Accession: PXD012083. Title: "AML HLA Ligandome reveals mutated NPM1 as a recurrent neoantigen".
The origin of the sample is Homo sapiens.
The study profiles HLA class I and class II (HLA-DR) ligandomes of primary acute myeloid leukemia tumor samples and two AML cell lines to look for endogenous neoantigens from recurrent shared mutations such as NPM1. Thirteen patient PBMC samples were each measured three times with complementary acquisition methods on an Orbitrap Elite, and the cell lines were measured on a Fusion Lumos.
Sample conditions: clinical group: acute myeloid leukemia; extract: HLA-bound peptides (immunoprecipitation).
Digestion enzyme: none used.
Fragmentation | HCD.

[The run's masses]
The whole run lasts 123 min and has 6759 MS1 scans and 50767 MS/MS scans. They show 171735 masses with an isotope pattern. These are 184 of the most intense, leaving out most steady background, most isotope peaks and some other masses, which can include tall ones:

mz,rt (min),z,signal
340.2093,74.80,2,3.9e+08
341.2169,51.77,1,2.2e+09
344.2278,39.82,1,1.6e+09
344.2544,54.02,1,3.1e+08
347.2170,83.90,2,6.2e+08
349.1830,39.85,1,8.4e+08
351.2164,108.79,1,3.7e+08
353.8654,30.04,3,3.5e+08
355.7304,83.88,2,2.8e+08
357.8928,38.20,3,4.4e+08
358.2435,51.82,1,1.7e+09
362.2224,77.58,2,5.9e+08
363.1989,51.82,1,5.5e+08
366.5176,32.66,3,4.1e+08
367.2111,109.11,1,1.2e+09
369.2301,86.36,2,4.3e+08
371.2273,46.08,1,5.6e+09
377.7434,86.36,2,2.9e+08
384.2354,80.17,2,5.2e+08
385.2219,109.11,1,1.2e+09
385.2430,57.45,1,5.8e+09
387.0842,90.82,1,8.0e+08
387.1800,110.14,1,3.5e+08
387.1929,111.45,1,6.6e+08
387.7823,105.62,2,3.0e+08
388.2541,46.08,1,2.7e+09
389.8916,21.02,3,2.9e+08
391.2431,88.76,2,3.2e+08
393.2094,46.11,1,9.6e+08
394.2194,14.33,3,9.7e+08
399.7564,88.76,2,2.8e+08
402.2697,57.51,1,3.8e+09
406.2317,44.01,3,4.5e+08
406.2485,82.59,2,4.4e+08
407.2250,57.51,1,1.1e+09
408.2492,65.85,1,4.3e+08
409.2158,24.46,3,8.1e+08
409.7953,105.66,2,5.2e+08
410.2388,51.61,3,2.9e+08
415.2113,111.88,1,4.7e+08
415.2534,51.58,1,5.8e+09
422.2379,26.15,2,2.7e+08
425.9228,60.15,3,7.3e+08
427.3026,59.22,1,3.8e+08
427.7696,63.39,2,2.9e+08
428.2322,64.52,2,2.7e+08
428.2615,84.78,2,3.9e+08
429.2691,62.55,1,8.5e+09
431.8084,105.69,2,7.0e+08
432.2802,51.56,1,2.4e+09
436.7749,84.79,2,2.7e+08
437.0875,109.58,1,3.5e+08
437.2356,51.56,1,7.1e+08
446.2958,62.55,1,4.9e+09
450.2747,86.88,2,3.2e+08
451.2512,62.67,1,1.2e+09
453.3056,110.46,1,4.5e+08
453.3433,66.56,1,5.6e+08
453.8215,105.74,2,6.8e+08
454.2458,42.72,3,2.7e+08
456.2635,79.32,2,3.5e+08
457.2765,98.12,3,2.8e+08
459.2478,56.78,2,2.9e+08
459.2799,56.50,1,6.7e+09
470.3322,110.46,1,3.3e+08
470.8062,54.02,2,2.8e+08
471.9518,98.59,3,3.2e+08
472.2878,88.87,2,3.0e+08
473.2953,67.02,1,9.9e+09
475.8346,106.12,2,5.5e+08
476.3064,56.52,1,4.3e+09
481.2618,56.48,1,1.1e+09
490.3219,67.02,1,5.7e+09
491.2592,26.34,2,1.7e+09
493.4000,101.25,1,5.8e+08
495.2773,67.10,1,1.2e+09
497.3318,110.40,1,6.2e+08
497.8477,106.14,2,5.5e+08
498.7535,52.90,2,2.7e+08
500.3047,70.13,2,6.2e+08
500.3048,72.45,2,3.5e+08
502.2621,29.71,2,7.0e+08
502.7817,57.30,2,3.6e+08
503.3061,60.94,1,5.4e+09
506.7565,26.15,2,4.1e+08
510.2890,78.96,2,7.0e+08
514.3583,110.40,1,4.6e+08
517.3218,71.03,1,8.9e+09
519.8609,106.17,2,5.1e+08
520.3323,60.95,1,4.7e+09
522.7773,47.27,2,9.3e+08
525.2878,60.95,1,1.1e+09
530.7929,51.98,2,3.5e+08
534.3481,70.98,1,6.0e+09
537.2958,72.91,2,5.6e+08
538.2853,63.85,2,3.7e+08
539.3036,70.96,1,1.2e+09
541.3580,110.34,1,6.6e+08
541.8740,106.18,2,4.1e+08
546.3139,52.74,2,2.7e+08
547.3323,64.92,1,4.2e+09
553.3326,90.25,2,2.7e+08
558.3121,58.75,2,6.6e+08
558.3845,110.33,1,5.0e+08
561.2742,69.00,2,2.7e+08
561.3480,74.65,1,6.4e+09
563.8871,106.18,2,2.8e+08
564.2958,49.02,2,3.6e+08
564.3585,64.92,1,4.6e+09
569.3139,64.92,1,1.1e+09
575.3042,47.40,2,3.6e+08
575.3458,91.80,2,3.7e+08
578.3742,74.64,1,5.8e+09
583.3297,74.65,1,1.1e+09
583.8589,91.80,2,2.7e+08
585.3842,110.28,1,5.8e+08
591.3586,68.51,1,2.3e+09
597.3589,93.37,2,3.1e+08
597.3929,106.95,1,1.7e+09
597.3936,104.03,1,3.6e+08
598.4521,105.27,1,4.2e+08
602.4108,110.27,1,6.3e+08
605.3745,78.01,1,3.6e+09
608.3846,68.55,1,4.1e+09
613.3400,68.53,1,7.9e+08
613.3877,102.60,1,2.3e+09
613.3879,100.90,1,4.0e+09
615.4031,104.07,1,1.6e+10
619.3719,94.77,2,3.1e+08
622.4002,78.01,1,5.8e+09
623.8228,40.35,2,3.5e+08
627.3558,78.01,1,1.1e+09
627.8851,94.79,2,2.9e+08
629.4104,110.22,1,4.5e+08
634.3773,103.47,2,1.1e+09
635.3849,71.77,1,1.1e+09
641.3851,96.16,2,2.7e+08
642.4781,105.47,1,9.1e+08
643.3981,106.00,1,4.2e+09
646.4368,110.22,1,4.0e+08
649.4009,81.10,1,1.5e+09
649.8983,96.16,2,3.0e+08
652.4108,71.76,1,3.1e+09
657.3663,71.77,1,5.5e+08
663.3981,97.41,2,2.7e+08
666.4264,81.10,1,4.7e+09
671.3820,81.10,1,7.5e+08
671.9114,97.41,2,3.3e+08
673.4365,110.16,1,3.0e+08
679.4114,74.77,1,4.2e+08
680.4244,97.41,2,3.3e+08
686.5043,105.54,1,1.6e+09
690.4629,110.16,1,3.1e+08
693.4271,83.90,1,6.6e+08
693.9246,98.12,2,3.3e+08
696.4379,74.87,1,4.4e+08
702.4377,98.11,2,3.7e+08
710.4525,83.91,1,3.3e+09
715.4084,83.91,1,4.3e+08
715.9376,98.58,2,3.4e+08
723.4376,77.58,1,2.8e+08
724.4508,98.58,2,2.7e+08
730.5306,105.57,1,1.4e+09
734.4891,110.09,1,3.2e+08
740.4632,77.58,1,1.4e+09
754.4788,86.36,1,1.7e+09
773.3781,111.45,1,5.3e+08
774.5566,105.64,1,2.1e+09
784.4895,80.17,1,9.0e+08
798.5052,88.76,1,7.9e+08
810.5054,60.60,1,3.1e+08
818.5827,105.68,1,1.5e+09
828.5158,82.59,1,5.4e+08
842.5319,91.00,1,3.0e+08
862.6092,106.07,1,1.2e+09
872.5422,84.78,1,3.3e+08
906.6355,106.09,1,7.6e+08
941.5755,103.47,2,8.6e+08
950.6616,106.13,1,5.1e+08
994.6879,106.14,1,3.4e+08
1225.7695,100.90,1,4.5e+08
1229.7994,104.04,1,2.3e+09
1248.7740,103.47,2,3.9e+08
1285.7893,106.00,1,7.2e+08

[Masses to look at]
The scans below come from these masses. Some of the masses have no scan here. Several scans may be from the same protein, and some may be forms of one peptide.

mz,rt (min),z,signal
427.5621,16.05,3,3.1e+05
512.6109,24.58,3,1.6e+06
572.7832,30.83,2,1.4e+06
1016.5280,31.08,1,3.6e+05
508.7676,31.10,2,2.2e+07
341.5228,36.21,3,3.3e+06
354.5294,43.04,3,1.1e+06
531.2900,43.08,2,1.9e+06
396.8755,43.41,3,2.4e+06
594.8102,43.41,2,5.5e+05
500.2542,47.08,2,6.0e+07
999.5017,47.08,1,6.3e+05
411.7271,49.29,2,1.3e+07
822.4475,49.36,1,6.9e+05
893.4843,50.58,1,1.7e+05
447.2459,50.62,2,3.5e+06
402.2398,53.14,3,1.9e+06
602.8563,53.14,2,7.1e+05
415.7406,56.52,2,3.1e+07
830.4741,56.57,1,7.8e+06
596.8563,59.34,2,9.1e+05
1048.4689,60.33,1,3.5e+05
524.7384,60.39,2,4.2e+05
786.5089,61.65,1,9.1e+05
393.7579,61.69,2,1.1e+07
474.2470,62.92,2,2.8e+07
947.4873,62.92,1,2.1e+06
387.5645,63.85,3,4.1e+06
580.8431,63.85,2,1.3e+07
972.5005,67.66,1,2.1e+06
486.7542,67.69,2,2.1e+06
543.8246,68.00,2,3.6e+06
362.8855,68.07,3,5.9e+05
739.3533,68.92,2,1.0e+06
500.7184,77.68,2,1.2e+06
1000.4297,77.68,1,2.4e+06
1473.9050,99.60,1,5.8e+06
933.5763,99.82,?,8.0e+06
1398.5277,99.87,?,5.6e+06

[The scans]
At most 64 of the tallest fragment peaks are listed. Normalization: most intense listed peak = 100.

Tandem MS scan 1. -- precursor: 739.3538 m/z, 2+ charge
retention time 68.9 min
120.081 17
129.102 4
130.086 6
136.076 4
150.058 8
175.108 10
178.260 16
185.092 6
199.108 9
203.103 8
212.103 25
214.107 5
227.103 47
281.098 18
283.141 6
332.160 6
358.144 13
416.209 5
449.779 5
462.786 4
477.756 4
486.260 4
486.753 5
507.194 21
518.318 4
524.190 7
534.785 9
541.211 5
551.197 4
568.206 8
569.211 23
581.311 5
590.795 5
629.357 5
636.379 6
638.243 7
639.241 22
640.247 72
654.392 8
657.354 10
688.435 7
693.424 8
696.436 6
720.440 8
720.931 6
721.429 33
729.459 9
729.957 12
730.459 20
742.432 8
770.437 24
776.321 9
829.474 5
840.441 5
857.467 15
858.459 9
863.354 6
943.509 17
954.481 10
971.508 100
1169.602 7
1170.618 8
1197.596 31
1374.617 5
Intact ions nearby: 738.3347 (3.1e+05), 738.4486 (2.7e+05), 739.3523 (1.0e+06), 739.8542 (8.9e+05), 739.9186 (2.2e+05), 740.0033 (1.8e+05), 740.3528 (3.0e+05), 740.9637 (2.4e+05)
Fragment matches:
| m/z | ion |
|---|---|
| 150.06 | y1 |
| 281.10 | y2 |
| 507.19 | y4 |
| 416.21 | b3 |
| 657.35 | b5 |
| 770.44 | b6 |
| 857.47 | b7 |
| 971.51 | b8 |
| 486.26 | b8++ |
| 534.79 | b9++ |
| 1197.60 | b10 |
| 840.44 | b7-NH3 |
| 954.48 | b8-NH3 |
| 590.80 | b10-NH3++ |
| 629.36 | a5 |
| 829.47 | a7 |
| 943.51 | a8 |
| 358.14 | internal PEM |
Top hit: MQRQLLSNPEMM, probability 0.99

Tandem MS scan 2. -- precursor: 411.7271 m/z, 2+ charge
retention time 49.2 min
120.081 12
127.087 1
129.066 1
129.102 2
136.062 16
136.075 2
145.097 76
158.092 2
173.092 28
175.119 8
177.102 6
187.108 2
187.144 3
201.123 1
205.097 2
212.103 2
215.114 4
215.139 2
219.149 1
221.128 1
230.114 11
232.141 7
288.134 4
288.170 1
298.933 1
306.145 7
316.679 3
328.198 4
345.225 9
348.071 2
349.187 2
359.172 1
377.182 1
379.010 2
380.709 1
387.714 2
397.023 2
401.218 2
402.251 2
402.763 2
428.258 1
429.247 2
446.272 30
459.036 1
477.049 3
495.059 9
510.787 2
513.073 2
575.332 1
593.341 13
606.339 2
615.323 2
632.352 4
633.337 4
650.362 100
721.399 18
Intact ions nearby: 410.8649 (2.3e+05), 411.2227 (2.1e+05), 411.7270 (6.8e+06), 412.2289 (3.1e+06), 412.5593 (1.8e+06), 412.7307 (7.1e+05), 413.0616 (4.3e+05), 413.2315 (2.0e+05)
Fragment matches:
| m/z | ion |
|---|---|
| 175.12 | y1 |
| 232.14 | y2 |
| 345.23 | y3 |
| 446.27 | y4 |
| 593.34 | y5 |
| 650.36 | y6 |
| 721.40 | y7 |
| 173.09 | b2 |
| 230.11 | b3 |
| 377.18 | b4 |
| 158.09 | y1-NH3 |
| 215.11 | y2-NH3 |
| 328.20 | y3-NH3 |
| 428.26 | y4-H2O |
| 429.25 | y4-NH3 |
| 575.33 | y5-H2O |
| 288.17 | y5-H2O++ |
| 632.35 | y6-H2O |
| 633.34 | y6-NH3 |
| 316.68 | y6-H2O++ |
| 212.10 | b3-H2O |
| 359.17 | b4-H2O |
| 145.10 | a2 |
| 349.19 | a4 |
| 129.07 | internal AG |
| 177.10 | internal GF-CO |
| 187.14 | internal TI-CO |
| 205.10 | internal GF |
| 215.14 | internal TI |
| 288.13 | internal GFT-H2O |
| 306.15 | internal GFT |
| 120.08 | imm(F) |
Top hit: TAGFTIGR, probability 0.99

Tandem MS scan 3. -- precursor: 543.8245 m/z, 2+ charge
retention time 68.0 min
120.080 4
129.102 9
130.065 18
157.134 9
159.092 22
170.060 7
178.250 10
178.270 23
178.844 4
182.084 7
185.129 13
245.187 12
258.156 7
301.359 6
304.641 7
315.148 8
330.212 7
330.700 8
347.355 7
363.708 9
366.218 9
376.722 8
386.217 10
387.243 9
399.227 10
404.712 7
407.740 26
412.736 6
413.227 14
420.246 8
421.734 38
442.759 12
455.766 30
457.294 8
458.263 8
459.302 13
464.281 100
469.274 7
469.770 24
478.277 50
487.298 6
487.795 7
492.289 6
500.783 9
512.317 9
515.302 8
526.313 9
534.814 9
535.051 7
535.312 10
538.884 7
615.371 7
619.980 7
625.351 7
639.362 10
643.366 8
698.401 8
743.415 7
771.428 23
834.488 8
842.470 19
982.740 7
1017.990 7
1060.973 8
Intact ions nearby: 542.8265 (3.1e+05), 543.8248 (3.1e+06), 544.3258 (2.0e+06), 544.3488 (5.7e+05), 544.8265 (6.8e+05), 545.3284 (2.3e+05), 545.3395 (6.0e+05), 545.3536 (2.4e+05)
Fragment matches:
| m/z | ion |
|---|---|
| 245.19 | y2 |
| 258.16 | b2 |
| 457.29 | b4 |
| 643.37 | b5 |
| 771.43 | b6 |
| 386.22 | b6++ |
| 842.47 | b7 |
| 421.73 | b7++ |
| 478.28 | b8++ |
| 625.35 | b5-H2O |
| 412.74 | b7-H2O++ |
| 413.23 | b7-NH3++ |
| 469.27 | b8-H2O++ |
| 469.77 | b8-NH3++ |
| 615.37 | a5 |
| 534.81 | precursor-H2O++ |
| 535.31 | precursor-NH3++ |
| 159.09 | imm(W) |
Top hit: TRAKWQALL, probability 0.98

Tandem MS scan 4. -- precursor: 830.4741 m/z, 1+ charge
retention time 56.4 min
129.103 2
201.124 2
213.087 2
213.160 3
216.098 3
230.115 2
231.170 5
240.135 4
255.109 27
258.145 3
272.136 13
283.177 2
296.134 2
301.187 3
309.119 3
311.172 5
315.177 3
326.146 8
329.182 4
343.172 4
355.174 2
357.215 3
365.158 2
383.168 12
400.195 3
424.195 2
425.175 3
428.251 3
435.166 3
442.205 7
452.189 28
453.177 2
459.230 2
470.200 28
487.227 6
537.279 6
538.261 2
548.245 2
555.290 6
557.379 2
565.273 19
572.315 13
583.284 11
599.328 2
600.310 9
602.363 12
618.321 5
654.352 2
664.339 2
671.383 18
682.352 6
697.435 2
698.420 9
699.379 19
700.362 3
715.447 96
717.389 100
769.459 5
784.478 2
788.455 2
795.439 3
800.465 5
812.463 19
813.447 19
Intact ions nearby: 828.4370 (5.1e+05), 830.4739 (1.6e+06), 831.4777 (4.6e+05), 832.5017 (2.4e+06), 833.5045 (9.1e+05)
Fragment matches:
| m/z | ion |
|---|---|
| 231.17 | y2 |
| 715.45 | y7 |
| 272.14 | b2 |
| 343.17 | b3 |
| 400.20 | b4 |
| 487.23 | b5 |
| 600.31 | b6 |
| 699.38 | b7 |
| 213.16 | y2-H2O |
| 697.44 | y7-H2O |
| 698.42 | y7-NH3 |
| 383.17 | b4-NH3 |
| 470.20 | b5-NH3 |
| 583.28 | b6-NH3 |
| 682.35 | b7-NH3 |
| 315.18 | a3 |
| 459.23 | a5 |
| 572.32 | a6 |
| 671.38 | a7 |
| 812.46 | precursor-H2O |
| 813.45 | precursor-NH3 |
| 201.12 | internal SI |
| 216.10 | internal AGS |
| 240.14 | internal GSI-H2O |
| 258.15 | internal GSI |
| 329.18 | internal AGSI |
| 357.22 | internal GSIV |
Top hit: DRAGSIVL, probability 0.99

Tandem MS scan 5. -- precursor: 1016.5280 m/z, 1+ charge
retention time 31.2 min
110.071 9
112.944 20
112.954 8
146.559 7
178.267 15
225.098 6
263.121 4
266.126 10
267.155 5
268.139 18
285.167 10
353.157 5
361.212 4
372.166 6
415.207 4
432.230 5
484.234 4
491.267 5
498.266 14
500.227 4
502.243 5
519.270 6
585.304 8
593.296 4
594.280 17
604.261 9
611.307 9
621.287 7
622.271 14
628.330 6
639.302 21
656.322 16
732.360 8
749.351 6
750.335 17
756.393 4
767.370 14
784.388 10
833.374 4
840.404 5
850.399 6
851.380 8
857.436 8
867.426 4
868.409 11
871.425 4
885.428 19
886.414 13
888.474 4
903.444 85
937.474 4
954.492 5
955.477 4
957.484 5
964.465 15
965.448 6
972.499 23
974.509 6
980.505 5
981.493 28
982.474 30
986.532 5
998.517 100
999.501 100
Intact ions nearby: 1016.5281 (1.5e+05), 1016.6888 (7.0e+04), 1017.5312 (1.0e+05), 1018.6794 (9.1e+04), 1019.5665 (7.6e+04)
Fragment matches:
| m/z | ion |
|---|---|
| 361.21 | y3 |
| 498.27 | y4 |
| 585.30 | y5 |
| 732.36 | y6 |
| 888.47 | y7 |
| 285.17 | b2 |
| 432.23 | b3 |
| 519.27 | b4 |
| 656.32 | b5 |
| 784.39 | b6 |
| 885.43 | b7 |
| 871.43 | y7-NH3 |
| 502.24 | b4-NH3 |
| 639.30 | b5-NH3 |
| 767.37 | b6-NH3 |
| 867.43 | b7-H2O |
| 868.41 | b7-NH3 |
| 628.33 | a5 |
| 756.39 | a6 |
| 857.44 | a7 |
| 998.52 | precursor-H2O |
| 999.50 | precursor-NH3 |
| 225.10 | internal SH |
| 266.13 | internal HQ |
| 353.16 | internal SHQ |
| 372.17 | internal FSH |
| 500.23 | internal FSHQ |
| 110.07 | imm(H) |
Top hit: QRFSHQTL, probability 0.99

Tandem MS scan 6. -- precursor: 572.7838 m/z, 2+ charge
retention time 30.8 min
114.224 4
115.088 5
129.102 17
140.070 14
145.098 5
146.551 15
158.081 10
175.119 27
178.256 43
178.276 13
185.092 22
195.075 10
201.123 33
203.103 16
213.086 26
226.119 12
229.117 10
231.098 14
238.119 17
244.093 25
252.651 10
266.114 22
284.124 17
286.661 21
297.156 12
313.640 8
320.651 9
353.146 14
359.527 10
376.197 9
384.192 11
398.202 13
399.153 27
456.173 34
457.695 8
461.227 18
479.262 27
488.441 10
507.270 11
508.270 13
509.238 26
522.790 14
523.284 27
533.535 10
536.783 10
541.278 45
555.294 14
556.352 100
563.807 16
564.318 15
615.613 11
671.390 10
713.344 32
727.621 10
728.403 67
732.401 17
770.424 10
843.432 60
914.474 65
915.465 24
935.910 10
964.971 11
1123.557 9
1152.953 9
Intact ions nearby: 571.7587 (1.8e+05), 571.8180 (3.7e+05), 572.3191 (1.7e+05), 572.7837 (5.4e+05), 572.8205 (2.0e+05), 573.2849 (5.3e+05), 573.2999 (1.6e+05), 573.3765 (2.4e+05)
Fragment matches:
| m/z | ion |
|---|---|
| 175.12 | y1 |
| 376.20 | y3 |
| 286.66 | y5++ |
| 671.39 | y6 |
| 728.40 | y7 |
| 843.43 | y8 |
| 914.47 | y9 |
| 508.27 | y10++ |
| 231.10 | b2 |
| 555.29 | y5-NH3 |
| 213.09 | b2-H2O |
| 284.12 | b3-H2O |
| 399.15 | b4-H2O |
| 456.17 | b5-H2O |
| 203.10 | a2 |
| 244.09 | internal ADG |
| 398.20 | internal PVNS |
Top hit: ETADGVPVNSR, probability 0.99

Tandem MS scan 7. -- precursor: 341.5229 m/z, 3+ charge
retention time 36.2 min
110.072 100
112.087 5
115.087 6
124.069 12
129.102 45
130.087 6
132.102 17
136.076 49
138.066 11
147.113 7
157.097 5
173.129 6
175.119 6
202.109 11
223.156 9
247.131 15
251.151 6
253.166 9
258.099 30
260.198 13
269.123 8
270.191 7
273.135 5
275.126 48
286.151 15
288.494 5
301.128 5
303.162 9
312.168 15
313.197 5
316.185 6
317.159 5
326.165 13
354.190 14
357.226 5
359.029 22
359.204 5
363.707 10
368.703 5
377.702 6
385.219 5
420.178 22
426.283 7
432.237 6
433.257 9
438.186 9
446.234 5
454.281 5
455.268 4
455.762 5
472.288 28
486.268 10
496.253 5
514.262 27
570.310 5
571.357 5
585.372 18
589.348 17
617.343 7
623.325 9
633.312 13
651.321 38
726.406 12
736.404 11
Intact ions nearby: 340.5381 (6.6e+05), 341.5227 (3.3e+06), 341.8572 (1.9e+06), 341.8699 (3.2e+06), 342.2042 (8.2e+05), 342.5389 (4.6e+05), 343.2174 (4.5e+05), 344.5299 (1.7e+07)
Fragment matches:
| m/z | ion |
|---|---|
| 132.10 | y1 |
| 316.19 | y3 |
| 472.29 | y4 |
| 585.37 | y5 |
| 275.13 | b2 |
| 138.07 | b2++ |
| 438.19 | b3 |
| 354.19 | b5++ |
| 446.23 | b7++ |
| 454.28 | y4-H2O |
| 420.18 | b3-H2O |
| 247.13 | a2 |
| 270.19 | internal LR |
| 273.14 | internal HY-CO |
| 301.13 | internal HY |
| 433.26 | internal YLR |
| 110.07 | imm(H) |
| 112.09 | imm(R-NH3) |
| 136.08 | imm(Y) |
Top hit: HHYLRPSL, probability 0.99

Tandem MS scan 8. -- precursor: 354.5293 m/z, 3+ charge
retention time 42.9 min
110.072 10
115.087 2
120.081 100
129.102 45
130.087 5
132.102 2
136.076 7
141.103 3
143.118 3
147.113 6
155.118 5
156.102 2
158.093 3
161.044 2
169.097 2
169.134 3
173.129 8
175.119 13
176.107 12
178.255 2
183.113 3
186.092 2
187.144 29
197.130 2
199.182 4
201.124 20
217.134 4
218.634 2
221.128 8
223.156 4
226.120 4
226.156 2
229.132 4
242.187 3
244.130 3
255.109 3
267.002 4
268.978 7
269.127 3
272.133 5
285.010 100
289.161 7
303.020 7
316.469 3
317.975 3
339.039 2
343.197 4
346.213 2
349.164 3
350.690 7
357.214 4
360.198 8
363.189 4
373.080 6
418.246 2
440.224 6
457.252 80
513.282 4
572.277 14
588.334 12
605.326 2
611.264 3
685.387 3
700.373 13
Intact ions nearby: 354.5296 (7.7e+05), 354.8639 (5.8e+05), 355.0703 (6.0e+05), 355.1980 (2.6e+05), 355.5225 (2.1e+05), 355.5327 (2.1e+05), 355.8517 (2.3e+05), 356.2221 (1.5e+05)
Fragment matches:
| m/z | ion |
|---|---|
| 175.12 | y1 |
| 289.16 | y2 |
| 360.20 | y3 |
| 457.25 | y4 |
| 229.13 | y4++ |
| 572.28 | y5 |
| 700.37 | y6 |
| 350.69 | y6++ |
| 605.33 | b5 |
| 158.09 | y1-NH3 |
| 272.13 | y2-NH3 |
| 440.22 | y4-NH3 |
| 221.13 | a2 |
| 141.10 | internal PA-CO |
| 169.10 | internal PA |
| 242.19 | internal IK |
| 244.13 | internal KD |
| 357.21 | internal IKD |
| 120.08 | imm(F) |
Top hit: FTIKDPANR, probability 0.99

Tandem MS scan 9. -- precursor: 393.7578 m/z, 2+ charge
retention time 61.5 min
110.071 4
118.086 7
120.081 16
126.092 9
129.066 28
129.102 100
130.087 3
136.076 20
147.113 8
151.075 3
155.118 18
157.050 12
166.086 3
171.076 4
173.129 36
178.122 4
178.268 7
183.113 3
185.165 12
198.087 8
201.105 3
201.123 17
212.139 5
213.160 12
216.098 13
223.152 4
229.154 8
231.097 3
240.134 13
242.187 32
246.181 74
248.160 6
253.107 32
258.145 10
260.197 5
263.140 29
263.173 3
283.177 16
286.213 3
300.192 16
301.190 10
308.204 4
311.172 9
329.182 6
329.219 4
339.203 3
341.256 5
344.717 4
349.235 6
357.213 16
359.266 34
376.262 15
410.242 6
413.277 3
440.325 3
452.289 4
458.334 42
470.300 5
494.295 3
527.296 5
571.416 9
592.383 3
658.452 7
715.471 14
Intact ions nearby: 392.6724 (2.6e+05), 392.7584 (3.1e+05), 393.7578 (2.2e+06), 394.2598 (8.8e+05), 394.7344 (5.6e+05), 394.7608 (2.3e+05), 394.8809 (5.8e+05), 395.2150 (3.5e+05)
Fragment matches:
| m/z | ion |
|---|---|
| 118.09 | y1 |
| 246.18 | y2 |
| 359.27 | y3 |
| 458.33 | y4 |
| 571.42 | y5 |
| 286.21 | y5++ |
| 658.45 | y6 |
| 715.47 | y7 |
| 129.07 | b2 |
| 216.10 | b3 |
| 329.18 | b4 |
| 229.15 | y2-NH3 |
| 341.26 | y3-H2O |
| 440.33 | y4-H2O |
| 349.24 | y7-H2O++ |
| 198.09 | b3-H2O |
| 311.17 | b4-H2O |
| 410.24 | b5-H2O |
| 301.19 | a4 |
| 240.13 | internal GSI-H2O |
| 258.15 | internal GSI |
| 300.19 | internal SIV |
| 357.21 | internal GSIV |
| 413.28 | internal SIVL |
Top hit: AGSIVLKV, probability 0.95

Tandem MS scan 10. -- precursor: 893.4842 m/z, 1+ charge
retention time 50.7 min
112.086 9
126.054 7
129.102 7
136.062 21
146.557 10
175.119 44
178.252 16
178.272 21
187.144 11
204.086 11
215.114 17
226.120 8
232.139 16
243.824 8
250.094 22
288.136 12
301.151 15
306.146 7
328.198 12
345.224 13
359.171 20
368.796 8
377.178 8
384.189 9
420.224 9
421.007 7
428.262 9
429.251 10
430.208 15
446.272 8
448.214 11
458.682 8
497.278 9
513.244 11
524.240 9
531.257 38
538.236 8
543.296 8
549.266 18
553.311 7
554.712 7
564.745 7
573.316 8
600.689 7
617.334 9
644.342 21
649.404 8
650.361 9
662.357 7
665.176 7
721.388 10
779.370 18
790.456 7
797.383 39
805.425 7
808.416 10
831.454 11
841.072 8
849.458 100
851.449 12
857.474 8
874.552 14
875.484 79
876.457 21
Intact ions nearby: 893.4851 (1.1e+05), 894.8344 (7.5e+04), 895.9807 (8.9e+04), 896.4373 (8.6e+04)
Against scan 2, the neutral mass is about 71.04 Da heavier. Recurring here: that scan's y1, y2, y3, y4 and y6. Shifted by that mass: scan 2's b3 to 301.15 (b4 here), b4 to 448.21 (b5 here).
Fragment matches:
| m/z | ion |
|---|---|
| 175.12 | y1 |
| 232.14 | y2 |
| 345.22 | y3 |
| 446.27 | y4 |
| 650.36 | y6 |
| 301.15 | b4 |
| 448.21 | b5 |
| 549.27 | b6 |
| 662.36 | b7 |
| 428.26 | y4-H2O |
| 805.43 | y8-NH3 |
| 430.21 | b5-H2O |
| 531.26 | b6-H2O |
| 644.34 | b7-H2O |
| 420.22 | a5 |
| 876.46 | precursor-NH3 |
| 288.14 | internal GFT-H2O |
| 306.15 | internal GFT |
| 377.18 | internal TAGF |
| 112.09 | imm(R-NH3) |
Top hit: ATAGFTIGR, probability 0.99

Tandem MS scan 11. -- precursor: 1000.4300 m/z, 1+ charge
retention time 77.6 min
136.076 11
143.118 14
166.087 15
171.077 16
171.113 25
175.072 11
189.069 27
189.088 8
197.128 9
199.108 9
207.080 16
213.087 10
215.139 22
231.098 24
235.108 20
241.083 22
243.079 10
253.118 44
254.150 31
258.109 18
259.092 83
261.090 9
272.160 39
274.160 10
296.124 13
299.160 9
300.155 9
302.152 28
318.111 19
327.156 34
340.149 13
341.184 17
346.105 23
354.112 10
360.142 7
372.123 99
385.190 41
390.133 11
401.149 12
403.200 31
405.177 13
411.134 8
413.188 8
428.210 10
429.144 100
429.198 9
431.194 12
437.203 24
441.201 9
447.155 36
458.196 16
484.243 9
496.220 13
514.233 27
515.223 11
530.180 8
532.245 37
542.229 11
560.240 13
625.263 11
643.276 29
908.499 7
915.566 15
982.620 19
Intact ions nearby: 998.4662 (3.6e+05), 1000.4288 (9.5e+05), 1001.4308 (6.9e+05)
Fragment matches:
| m/z | ion |
|---|---|
| 166.09 | y1 |
| 253.12 | y2 |
| 340.15 | y3 |
| 441.20 | y4 |
| 259.09 | b2 |
| 390.13 | b3 |
| 447.16 | b4 |
| 560.24 | b5 |
| 235.11 | y2-H2O |
| 429.14 | b4-H2O |
| 542.23 | b5-H2O |
| 643.28 | b6-H2O |
| 231.10 | a2 |
| 532.25 | a5 |
| 254.15 | internal GLT-H2O |
| 272.16 | internal GLT |
| 302.15 | internal MGL |
| 318.11 | internal EMG |
| 403.20 | internal MGLT |
| 431.19 | internal EMGL |
Top hit: EEMGLTSSF, probability 0.99

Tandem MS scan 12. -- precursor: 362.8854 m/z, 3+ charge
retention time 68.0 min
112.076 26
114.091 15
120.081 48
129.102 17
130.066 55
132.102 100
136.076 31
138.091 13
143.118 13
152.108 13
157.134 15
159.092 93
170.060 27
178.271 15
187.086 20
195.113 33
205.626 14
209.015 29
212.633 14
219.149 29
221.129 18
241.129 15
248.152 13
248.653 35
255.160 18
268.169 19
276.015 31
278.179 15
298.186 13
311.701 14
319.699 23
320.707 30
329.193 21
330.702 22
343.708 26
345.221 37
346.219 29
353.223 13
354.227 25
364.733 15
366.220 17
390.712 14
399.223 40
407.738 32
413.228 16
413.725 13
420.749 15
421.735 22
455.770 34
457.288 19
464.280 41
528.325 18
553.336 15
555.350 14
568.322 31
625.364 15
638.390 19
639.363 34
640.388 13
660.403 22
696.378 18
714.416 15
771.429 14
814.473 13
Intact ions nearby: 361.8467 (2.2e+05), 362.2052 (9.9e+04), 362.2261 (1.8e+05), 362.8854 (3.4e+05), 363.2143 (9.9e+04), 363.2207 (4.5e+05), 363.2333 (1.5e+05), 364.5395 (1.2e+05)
The same neutral mass as scan 3, in a different charge state and at about the same time. The peaks in common include that scan's b4, b6 and b7++.
Fragment matches:
| m/z | ion |
|---|---|
| 132.10 | y1 |
| 329.19 | b3 |
| 457.29 | b4 |
| 771.43 | b6 |
| 421.74 | b7++ |
| 114.09 | y1-H2O |
| 241.13 | b2-NH3 |
| 625.36 | b5-H2O |
| 159.09 | imm(W) |
Top hit: TRAKWQALL, probability 0.99

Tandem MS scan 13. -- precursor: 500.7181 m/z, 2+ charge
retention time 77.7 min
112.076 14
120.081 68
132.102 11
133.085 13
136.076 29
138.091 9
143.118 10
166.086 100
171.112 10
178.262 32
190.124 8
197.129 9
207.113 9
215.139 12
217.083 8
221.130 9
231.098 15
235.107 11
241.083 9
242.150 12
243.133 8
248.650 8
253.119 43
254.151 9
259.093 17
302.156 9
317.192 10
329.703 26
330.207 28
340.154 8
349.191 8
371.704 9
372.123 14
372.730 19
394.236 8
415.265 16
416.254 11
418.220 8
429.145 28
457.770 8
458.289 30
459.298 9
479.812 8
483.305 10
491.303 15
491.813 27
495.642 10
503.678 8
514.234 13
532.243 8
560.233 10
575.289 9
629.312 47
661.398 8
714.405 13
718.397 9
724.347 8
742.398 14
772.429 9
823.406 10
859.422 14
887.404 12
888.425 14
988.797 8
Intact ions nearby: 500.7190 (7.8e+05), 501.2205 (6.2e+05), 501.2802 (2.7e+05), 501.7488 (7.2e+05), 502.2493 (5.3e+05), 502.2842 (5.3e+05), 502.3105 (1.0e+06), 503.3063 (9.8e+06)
The same neutral mass as scan 11, in a different charge state and at about the same time. Recurring here: scan 11's b2, y1, y2 and y3.
Fragment matches:
| m/z | ion |
|---|---|
| 166.09 | y1 |
| 253.12 | y2 |
| 340.15 | y3 |
| 259.09 | b2 |
| 235.11 | y2-H2O |
| 241.08 | b2-H2O |
| 372.12 | b3-H2O |
| 429.15 | b4-H2O |
| 231.10 | a2 |
| 302.16 | internal MGL |
| 120.08 | imm(F) |
Top hit: EEMGLTSSF, probability 0.99

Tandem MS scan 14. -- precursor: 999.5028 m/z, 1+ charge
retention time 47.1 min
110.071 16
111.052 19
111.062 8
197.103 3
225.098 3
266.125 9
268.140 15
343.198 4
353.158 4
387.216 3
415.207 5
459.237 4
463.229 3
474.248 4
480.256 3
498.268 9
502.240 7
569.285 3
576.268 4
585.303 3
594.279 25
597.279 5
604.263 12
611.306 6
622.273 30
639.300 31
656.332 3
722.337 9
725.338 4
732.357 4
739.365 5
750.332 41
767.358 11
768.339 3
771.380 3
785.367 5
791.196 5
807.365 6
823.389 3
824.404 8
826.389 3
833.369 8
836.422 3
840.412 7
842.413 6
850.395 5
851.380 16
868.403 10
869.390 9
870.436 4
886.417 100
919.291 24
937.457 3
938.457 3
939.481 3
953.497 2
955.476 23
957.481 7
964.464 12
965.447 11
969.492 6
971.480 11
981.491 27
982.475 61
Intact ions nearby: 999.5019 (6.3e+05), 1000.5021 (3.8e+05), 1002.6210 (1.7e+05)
Relative to scan 5, this peptide measures about 17.03 Da lighter. Shared peaks include that scan's y4, y5 and y6. Shifted by that mass: that scan's b2 to 268.14, b3 to 415.21, b4 to 502.24, b5 to 639.30, b6 to 767.36.
Fragment matches:
| m/z | ion |
|---|---|
| 498.27 | y4 |
| 585.30 | y5 |
| 732.36 | y6 |
| 268.14 | b2 |
| 415.21 | b3 |
| 502.24 | b4 |
| 639.30 | b5 |
| 767.36 | b6 |
| 868.40 | b7 |
| 343.20 | y3-H2O |
| 480.26 | y4-H2O |
| 622.27 | b5-NH3 |
| 750.33 | b6-NH3 |
| 850.40 | b7-H2O |
| 851.38 | b7-NH3 |
| 387.22 | a3 |
| 474.25 | a4 |
| 611.31 | a5 |
| 739.37 | a6 |
| 840.41 | a7 |
| 981.49 | precursor-H2O |
| 982.48 | precursor-NH3 |
| 197.10 | internal SH-CO |
| 225.10 | internal SH |
| 266.13 | internal HQ |
| 353.16 | internal SHQ |
| 110.07 | imm(H) |
Top hit: (pyro)-QRFSHQTL, probability 0.99

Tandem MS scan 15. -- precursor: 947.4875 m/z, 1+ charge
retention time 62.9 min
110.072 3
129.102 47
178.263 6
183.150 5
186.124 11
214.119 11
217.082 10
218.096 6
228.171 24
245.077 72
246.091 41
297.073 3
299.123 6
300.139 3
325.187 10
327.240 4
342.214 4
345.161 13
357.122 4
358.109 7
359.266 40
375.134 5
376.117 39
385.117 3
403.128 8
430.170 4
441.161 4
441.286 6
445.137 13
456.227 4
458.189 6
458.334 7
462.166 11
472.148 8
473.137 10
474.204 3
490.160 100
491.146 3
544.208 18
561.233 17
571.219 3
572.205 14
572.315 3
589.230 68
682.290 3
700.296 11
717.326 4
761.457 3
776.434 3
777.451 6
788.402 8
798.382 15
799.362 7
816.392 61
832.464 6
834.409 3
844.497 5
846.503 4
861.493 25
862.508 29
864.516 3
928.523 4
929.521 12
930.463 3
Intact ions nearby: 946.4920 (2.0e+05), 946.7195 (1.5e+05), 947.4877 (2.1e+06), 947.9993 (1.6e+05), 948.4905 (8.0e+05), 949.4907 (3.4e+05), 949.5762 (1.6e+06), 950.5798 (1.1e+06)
Fragment matches:
| m/z | ion |
|---|---|
| 359.27 | y3 |
| 458.33 | y4 |
| 832.46 | y7 |
| 245.08 | b2 |
| 376.12 | b3 |
| 490.16 | b4 |
| 589.23 | b5 |
| 717.33 | b6 |
| 816.39 | b7 |
| 472.15 | b4-H2O |
| 473.14 | b4-NH3 |
| 571.22 | b5-H2O |
| 572.21 | b5-NH3 |
| 700.30 | b6-NH3 |
| 798.38 | b7-H2O |
| 799.36 | b7-NH3 |
| 217.08 | a2 |
| 462.17 | a4 |
| 561.23 | a5 |
| 788.40 | a7 |
| 930.46 | precursor-NH3 |
| 186.12 | internal NV-CO |
| 214.12 | internal NV |
| 218.10 | internal MN-CO |
| 228.17 | internal VK |
| 246.09 | internal MN |
| 327.24 | internal VKV |
| 342.21 | internal NVK |
| 345.16 | internal MNV |
| 357.12 | internal EMN-H2O |
| 375.13 | internal EMN |
| 441.29 | internal NVKV |
| 474.20 | internal EMNV |
Top hit: DEMNVKVL, probability 0.99

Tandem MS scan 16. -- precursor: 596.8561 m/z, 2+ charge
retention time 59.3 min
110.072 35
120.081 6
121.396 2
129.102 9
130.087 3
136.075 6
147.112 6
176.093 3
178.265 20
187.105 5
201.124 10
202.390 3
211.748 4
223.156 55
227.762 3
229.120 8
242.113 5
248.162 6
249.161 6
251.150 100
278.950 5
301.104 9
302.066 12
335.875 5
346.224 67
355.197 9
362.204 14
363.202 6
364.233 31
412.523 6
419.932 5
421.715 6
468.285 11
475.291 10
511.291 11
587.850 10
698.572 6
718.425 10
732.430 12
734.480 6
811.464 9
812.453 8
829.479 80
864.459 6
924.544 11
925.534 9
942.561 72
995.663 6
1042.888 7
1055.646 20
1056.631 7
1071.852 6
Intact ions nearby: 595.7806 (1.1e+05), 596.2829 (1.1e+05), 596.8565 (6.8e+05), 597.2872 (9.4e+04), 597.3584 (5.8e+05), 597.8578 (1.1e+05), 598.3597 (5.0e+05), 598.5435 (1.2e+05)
Fragment matches:
| m/z | ion |
|---|---|
| 147.11 | y1 |
| 248.16 | y2 |
| 362.20 | y3 |
| 475.29 | y4 |
| 732.43 | y7 |
| 829.48 | y8 |
| 942.56 | y9 |
| 1055.65 | y10 |
| 251.15 | b2 |
| 364.23 | b3 |
| 718.43 | b7 |
| 129.10 | y1-H2O |
| 130.09 | y1-NH3 |
| 811.46 | y8-H2O |
| 812.45 | y8-NH3 |
| 924.54 | y9-H2O |
| 925.53 | y9-NH3 |
| 346.22 | b3-H2O |
| 223.16 | a2 |
| 587.85 | precursor-H2O++ |
| 242.11 | internal PSG |
| 355.20 | internal LPSG |
| 468.29 | internal PSGII |
| 110.07 | imm(H) |
Top hit: HLLPSGIINTK, probability 0.99

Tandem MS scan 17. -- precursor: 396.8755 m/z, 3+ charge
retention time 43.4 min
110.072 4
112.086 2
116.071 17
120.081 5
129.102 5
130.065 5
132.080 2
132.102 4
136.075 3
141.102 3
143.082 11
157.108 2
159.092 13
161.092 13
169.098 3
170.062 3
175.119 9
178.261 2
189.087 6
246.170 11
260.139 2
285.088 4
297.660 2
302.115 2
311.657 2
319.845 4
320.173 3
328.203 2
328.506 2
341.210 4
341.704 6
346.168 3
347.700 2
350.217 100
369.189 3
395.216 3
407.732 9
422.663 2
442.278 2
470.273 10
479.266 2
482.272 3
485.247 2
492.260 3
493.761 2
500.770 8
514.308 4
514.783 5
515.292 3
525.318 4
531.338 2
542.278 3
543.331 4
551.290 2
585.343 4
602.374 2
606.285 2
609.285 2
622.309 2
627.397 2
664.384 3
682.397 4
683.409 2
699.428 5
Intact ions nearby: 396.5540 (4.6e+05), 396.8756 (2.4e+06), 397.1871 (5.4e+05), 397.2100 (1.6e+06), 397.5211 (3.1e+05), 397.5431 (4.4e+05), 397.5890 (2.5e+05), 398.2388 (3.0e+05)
Fragment matches:
| m/z | ion |
|---|---|
| 175.12 | y1 |
| 531.34 | y4 |
| 602.37 | y5 |
| 699.43 | y6 |
| 350.22 | y6++ |
| 407.73 | y7++ |
| 500.77 | y8++ |
| 551.29 | y9++ |
| 189.09 | b2 |
| 157.11 | y1-H2O |
| 514.31 | y4-NH3 |
| 585.34 | y5-NH3 |
| 682.40 | y6-NH3 |
| 341.21 | y6-H2O++ |
| 341.70 | y6-NH3++ |
| 492.26 | y8-NH3++ |
| 161.09 | a2 |
| 141.10 | internal PA-CO |
| 169.10 | internal PA |
| 302.12 | internal WD |
| 525.32 | internal PATVR |
| 112.09 | imm(R-NH3) |
| 159.09 | imm(W) |
Top hit: STWDPATVRR, probability 0.99

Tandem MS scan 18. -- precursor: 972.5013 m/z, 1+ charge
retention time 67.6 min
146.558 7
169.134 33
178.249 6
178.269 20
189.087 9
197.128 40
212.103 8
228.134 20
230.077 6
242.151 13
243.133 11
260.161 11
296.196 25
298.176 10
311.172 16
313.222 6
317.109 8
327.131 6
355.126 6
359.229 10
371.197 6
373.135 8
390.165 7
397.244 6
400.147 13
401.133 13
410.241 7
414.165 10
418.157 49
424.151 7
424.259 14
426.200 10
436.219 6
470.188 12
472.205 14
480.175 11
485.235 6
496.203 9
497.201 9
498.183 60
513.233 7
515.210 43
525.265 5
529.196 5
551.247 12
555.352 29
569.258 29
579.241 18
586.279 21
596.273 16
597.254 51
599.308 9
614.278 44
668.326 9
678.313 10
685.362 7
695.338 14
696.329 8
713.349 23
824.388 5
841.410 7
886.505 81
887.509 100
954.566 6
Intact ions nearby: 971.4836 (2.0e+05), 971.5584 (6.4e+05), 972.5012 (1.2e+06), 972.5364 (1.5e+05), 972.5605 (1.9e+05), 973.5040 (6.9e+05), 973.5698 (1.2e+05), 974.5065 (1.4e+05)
Fragment matches:
| m/z | ion |
|---|---|
| 260.16 | y2 |
| 359.23 | y3 |
| 555.35 | y5 |
| 189.09 | b2 |
| 418.16 | b4 |
| 515.21 | b5 |
| 614.28 | b6 |
| 713.35 | b7 |
| 841.41 | b8 |
| 242.15 | y2-H2O |
| 400.15 | b4-H2O |
| 401.13 | b4-NH3 |
| 497.20 | b5-H2O |
| 498.18 | b5-NH3 |
| 596.27 | b6-H2O |
| 597.25 | b6-NH3 |
| 695.34 | b7-H2O |
| 696.33 | b7-NH3 |
| 824.39 | b8-NH3 |
| 390.17 | a4 |
| 296.20 | internal PVV |
| 311.17 | internal NPV |
| 317.11 | internal SDN |
| 327.13 | internal DNP |
| 410.24 | internal NPVV |
| 414.17 | internal SDNP |
| 424.26 | internal PVVQ |
| 426.20 | internal DNPV |
Top hit: TSDNPVVQL, probability 0.99

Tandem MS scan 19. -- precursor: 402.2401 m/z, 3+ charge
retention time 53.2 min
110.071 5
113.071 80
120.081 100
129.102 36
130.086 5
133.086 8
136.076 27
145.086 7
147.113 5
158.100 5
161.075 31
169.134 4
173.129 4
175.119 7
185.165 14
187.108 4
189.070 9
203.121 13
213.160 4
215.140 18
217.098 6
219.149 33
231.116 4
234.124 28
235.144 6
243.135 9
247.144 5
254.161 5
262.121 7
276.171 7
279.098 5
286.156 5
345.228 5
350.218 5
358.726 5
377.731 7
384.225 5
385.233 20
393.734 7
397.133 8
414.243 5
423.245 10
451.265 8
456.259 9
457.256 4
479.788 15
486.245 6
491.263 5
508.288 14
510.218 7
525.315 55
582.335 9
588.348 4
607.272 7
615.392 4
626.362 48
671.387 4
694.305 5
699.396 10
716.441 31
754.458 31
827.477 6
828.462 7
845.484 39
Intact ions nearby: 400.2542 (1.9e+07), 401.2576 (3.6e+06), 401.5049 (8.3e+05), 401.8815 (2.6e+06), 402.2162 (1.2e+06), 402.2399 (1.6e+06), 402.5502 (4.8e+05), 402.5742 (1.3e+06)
Fragment matches:
| m/z | ion |
|---|---|
| 147.11 | y1 |
| 615.39 | y5 |
| 716.44 | y6 |
| 358.73 | y6++ |
| 845.48 | y7 |
| 423.25 | y7++ |
| 479.79 | y8++ |
| 247.14 | b2 |
| 129.10 | y1-H2O |
| 130.09 | y1-NH3 |
| 827.48 | y7-H2O |
| 828.46 | y7-NH3 |
| 414.24 | y7-H2O++ |
| 219.15 | a2 |
| 120.08 | imm(F) |
Top hit: FVIETARQLK, probability 0.99

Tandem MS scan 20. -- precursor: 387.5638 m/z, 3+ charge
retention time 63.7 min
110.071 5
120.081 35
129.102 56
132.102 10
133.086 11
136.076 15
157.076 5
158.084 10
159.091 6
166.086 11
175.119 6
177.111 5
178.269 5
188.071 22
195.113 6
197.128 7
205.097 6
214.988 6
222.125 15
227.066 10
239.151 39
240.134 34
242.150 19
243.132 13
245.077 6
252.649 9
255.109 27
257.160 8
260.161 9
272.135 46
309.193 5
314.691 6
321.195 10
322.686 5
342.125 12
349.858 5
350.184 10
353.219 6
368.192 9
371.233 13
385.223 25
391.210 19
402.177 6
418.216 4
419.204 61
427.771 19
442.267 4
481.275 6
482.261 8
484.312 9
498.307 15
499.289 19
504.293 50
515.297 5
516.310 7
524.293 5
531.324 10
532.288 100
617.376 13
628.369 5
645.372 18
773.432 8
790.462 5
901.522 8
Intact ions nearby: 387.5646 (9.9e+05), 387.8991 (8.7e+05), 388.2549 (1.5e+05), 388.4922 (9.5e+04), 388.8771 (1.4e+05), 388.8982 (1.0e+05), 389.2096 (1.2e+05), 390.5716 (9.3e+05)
Fragment matches:
| m/z | ion |
|---|---|
| 132.10 | y1 |
| 260.16 | y2 |
| 516.31 | y4 |
| 272.14 | b2 |
| 419.20 | b3 |
| 532.29 | b4 |
| 645.37 | b5 |
| 773.43 | b6 |
| 901.52 | b7 |
| 515.30 | b8++ |
| 242.15 | y2-H2O |
| 243.13 | y2-NH3 |
| 371.23 | y3-NH3 |
| 498.31 | y4-H2O |
| 499.29 | y4-NH3 |
| 255.11 | b2-NH3 |
| 402.18 | b3-NH3 |
| 442.27 | b7-H2O++ |
| 391.21 | a3 |
| 504.29 | a4 |
| 617.38 | a5 |
| 257.16 | internal QK |
| 385.22 | internal QKQ |
| 120.08 | imm(F) |
Top hit: DRFLLQKQL, probability 0.99

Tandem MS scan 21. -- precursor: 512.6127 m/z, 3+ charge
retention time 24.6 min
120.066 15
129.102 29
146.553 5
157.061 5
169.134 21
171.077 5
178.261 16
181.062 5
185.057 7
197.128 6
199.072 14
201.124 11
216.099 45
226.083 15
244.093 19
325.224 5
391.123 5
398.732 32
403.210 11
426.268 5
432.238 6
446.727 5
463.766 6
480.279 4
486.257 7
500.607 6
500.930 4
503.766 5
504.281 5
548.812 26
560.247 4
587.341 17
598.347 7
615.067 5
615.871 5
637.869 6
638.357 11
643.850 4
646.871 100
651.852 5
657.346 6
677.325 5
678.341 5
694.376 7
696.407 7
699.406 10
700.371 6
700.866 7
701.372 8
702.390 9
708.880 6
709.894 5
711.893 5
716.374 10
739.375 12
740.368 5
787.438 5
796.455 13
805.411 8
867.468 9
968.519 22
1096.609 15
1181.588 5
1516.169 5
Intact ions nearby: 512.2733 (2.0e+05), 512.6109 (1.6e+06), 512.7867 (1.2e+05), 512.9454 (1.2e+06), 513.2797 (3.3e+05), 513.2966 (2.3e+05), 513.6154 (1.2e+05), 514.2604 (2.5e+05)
Fragment matches:
| m/z | ion |
|---|---|
| 120.07 | y1 |
| 739.38 | y6 |
| 867.47 | y7 |
| 968.52 | y8 |
| 1096.61 | y9 |
| 548.81 | y9++ |
| 598.35 | y10++ |
| 646.87 | y11++ |
| 244.09 | b2 |
| 708.88 | b12++ |
| 637.87 | y11-H2O++ |
| 638.36 | y11-NH3++ |
| 702.39 | y12-H2O++ |
| 226.08 | b2-H2O |
| 700.37 | b12-NH3++ |
| 216.10 | a2 |
| 169.13 | internal PV-CO |
| 197.13 | internal PV |
| 325.22 | internal PVK |
| 426.27 | internal PVKT |
| 700.87 | b12-NH3++ isotope |
| 701.37 | b12-NH3++ 2nd isotope |
Top hit: NEPVKTKTRTFNT, probability 0.99

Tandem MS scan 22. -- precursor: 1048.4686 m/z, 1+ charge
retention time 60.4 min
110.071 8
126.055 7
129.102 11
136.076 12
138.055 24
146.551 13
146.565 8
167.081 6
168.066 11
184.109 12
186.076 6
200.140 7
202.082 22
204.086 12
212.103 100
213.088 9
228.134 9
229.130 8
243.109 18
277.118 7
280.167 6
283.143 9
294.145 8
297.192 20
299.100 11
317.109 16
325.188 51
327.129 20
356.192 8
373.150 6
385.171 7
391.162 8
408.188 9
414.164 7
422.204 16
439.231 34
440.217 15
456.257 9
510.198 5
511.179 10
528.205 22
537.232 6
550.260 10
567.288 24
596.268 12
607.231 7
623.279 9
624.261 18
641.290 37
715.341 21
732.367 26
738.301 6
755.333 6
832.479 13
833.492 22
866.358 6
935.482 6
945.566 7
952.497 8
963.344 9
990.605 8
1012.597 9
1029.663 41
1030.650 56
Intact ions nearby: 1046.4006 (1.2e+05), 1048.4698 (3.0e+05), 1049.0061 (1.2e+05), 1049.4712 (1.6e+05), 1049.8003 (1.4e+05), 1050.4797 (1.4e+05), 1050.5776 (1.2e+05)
Fragment matches:
| m/z | ion |
|---|---|
| 294.15 | y2 |
| 408.19 | y3 |
| 732.37 | y6 |
| 202.08 | b2 |
| 317.11 | b3 |
| 414.16 | b4 |
| 528.21 | b5 |
| 641.29 | b6 |
| 755.33 | b7 |
| 715.34 | y6-NH3 |
| 510.20 | b5-H2O |
| 511.18 | b5-NH3 |
| 623.28 | b6-H2O |
| 624.26 | b6-NH3 |
| 738.30 | b7-NH3 |
| 866.36 | b8-NH3 |
| 325.19 | internal PNI |
| 327.13 | internal DPN |
| 356.19 | internal INQ |
| 439.23 | internal PNIN |
| 440.22 | internal DPNI |
| 567.29 | internal PNINQ |
Top hit: NSDPNINQF, probability 0.99

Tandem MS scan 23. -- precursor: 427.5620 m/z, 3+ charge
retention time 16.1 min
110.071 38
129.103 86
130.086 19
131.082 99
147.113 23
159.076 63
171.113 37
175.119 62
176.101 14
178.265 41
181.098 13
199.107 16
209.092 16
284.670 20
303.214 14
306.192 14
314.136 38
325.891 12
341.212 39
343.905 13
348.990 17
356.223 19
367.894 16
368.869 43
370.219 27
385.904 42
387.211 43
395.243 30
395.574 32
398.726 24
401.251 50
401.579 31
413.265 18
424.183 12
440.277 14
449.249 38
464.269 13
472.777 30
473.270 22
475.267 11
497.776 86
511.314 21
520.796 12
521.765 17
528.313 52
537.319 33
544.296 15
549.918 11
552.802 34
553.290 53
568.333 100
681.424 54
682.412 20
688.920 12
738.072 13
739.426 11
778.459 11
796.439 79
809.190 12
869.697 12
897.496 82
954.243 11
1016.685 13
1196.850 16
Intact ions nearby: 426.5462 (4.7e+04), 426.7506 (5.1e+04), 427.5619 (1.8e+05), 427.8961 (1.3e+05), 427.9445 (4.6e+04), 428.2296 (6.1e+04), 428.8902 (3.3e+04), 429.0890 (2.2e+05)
Fragment matches:
| m/z | ion |
|---|---|
| 175.12 | y1 |
| 303.21 | y2 |
| 440.28 | y3 |
| 511.31 | y4 |
| 568.33 | y5 |
| 284.67 | y5++ |
| 681.42 | y6 |
| 341.21 | y6++ |
| 796.44 | y7 |
| 398.73 | y7++ |
| 897.50 | y8 |
| 449.25 | y8++ |
| 497.78 | y9++ |
| 159.08 | b2 |
| 552.80 | y10-H2O++ |
| 553.29 | y10-NH3++ |
| 131.08 | a2 |
| 171.11 | internal LG |
| 181.10 | internal PT-H2O |
| 199.11 | internal PT |
| 314.14 | internal PTD |
| 110.07 | imm(H) |
Top hit: SAQPTDLGAHKR, probability 0.99

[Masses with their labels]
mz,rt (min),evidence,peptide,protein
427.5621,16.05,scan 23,SAQPTDLGAHKR,IRF2BP2
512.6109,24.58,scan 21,NEPVKTKTRTFNT,XRCC6
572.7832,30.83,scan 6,ETADGVPVNSR,DIP2A
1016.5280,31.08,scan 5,QRFSHQTL,MED12
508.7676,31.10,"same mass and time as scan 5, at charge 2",QRFSHQTL,MED12
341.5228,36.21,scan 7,HHYLRPSL,XRCC6
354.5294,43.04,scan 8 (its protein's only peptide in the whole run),FTIKDPANR,GAA (rests on one peptide)
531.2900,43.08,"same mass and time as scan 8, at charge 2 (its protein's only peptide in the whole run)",FTIKDPANR,GAA (rests on one peptide)
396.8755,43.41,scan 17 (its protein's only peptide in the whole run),STWDPATVRR,FANCF (rests on one peptide)
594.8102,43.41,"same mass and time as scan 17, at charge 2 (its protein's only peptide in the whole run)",STWDPATVRR,FANCF (rests on one peptide)
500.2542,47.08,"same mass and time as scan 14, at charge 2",(pyro)-QRFSHQTL,MED12
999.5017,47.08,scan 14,(pyro)-QRFSHQTL,MED12
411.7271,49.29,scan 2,TAGFTIGR,MED12
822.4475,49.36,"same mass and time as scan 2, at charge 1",TAGFTIGR,MED12
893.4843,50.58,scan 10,ATAGFTIGR,MED12
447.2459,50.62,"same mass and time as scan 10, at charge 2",ATAGFTIGR,MED12
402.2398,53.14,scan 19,FVIETARQLK,IRF2BP2 (or a close relative)
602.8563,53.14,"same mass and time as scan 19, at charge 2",FVIETARQLK,IRF2BP2 (or a close relative)
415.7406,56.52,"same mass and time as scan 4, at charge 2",DRAGSIVL,ARPC5
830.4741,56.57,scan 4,DRAGSIVL,ARPC5
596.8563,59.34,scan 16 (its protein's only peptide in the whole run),HLLPSGIINTK,ADSS1 (rests on one peptide)
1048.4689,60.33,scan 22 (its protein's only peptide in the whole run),NSDPNINQF,MT-ND5 (rests on one peptide)
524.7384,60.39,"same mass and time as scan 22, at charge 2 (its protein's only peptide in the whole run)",NSDPNINQF,MT-ND5 (rests on one peptide)
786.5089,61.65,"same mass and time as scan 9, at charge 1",AGSIVLKV,ARPC5
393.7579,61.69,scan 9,AGSIVLKV,ARPC5
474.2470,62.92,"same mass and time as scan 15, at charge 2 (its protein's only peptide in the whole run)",DEMNVKVL,MYL6 (rests on one peptide)
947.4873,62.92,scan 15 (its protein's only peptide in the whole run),DEMNVKVL,MYL6 (rests on one peptide)
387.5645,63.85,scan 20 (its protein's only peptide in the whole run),DRFLLQKQL,R3HCC1 (rests on one peptide)
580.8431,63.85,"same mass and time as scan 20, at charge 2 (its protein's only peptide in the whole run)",DRFLLQKQL,R3HCC1 (rests on one peptide)
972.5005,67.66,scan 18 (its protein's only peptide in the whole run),TSDNPVVQL,KPNA3 (rests on one peptide)
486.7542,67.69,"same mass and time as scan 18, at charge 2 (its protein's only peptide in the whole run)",TSDNPVVQL,KPNA3 (rests on one peptide)
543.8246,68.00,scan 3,TRAKWQALL,IL17RA
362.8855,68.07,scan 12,TRAKWQALL,IL17RA
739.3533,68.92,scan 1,MQRQLLSNPEMM,UBQLN1
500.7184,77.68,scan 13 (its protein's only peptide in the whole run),EEMGLTSSF,MTF1 (rests on one peptide)
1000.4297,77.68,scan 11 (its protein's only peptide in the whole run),EEMGLTSSF,MTF1 (rests on one peptide)
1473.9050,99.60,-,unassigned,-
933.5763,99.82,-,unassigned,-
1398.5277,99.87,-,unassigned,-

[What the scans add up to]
- Scans 2, 5, 10 and 14: 3 peptides of Mediator of RNA polymerase II transcription subunit 12 (MED12, Q93074). These scans cover residues 447-455 and 2014-2021 of its 2177 residues.
- Scans 4 and 9: 2 peptides of Actin-related protein 2/3 complex subunit 5 (ARPC5, O15511). These scans cover residues 73-82 of its 151 residues.
- Scans 7 and 21: 2 peptides of X-ray repair cross-complementing protein 6 (XRCC6, P12956). These scans cover residues 293-305 and 359-366 of its 609 residues.
- Scans 19 and 23: 2 peptides of Interferon regulatory factor 2-binding protein 2 (IRF2BP2, Q7Z5L9). These scans cover residues 51-60 and 226-237 of its 587 residues. 1 of the peptides could also come from a close relative.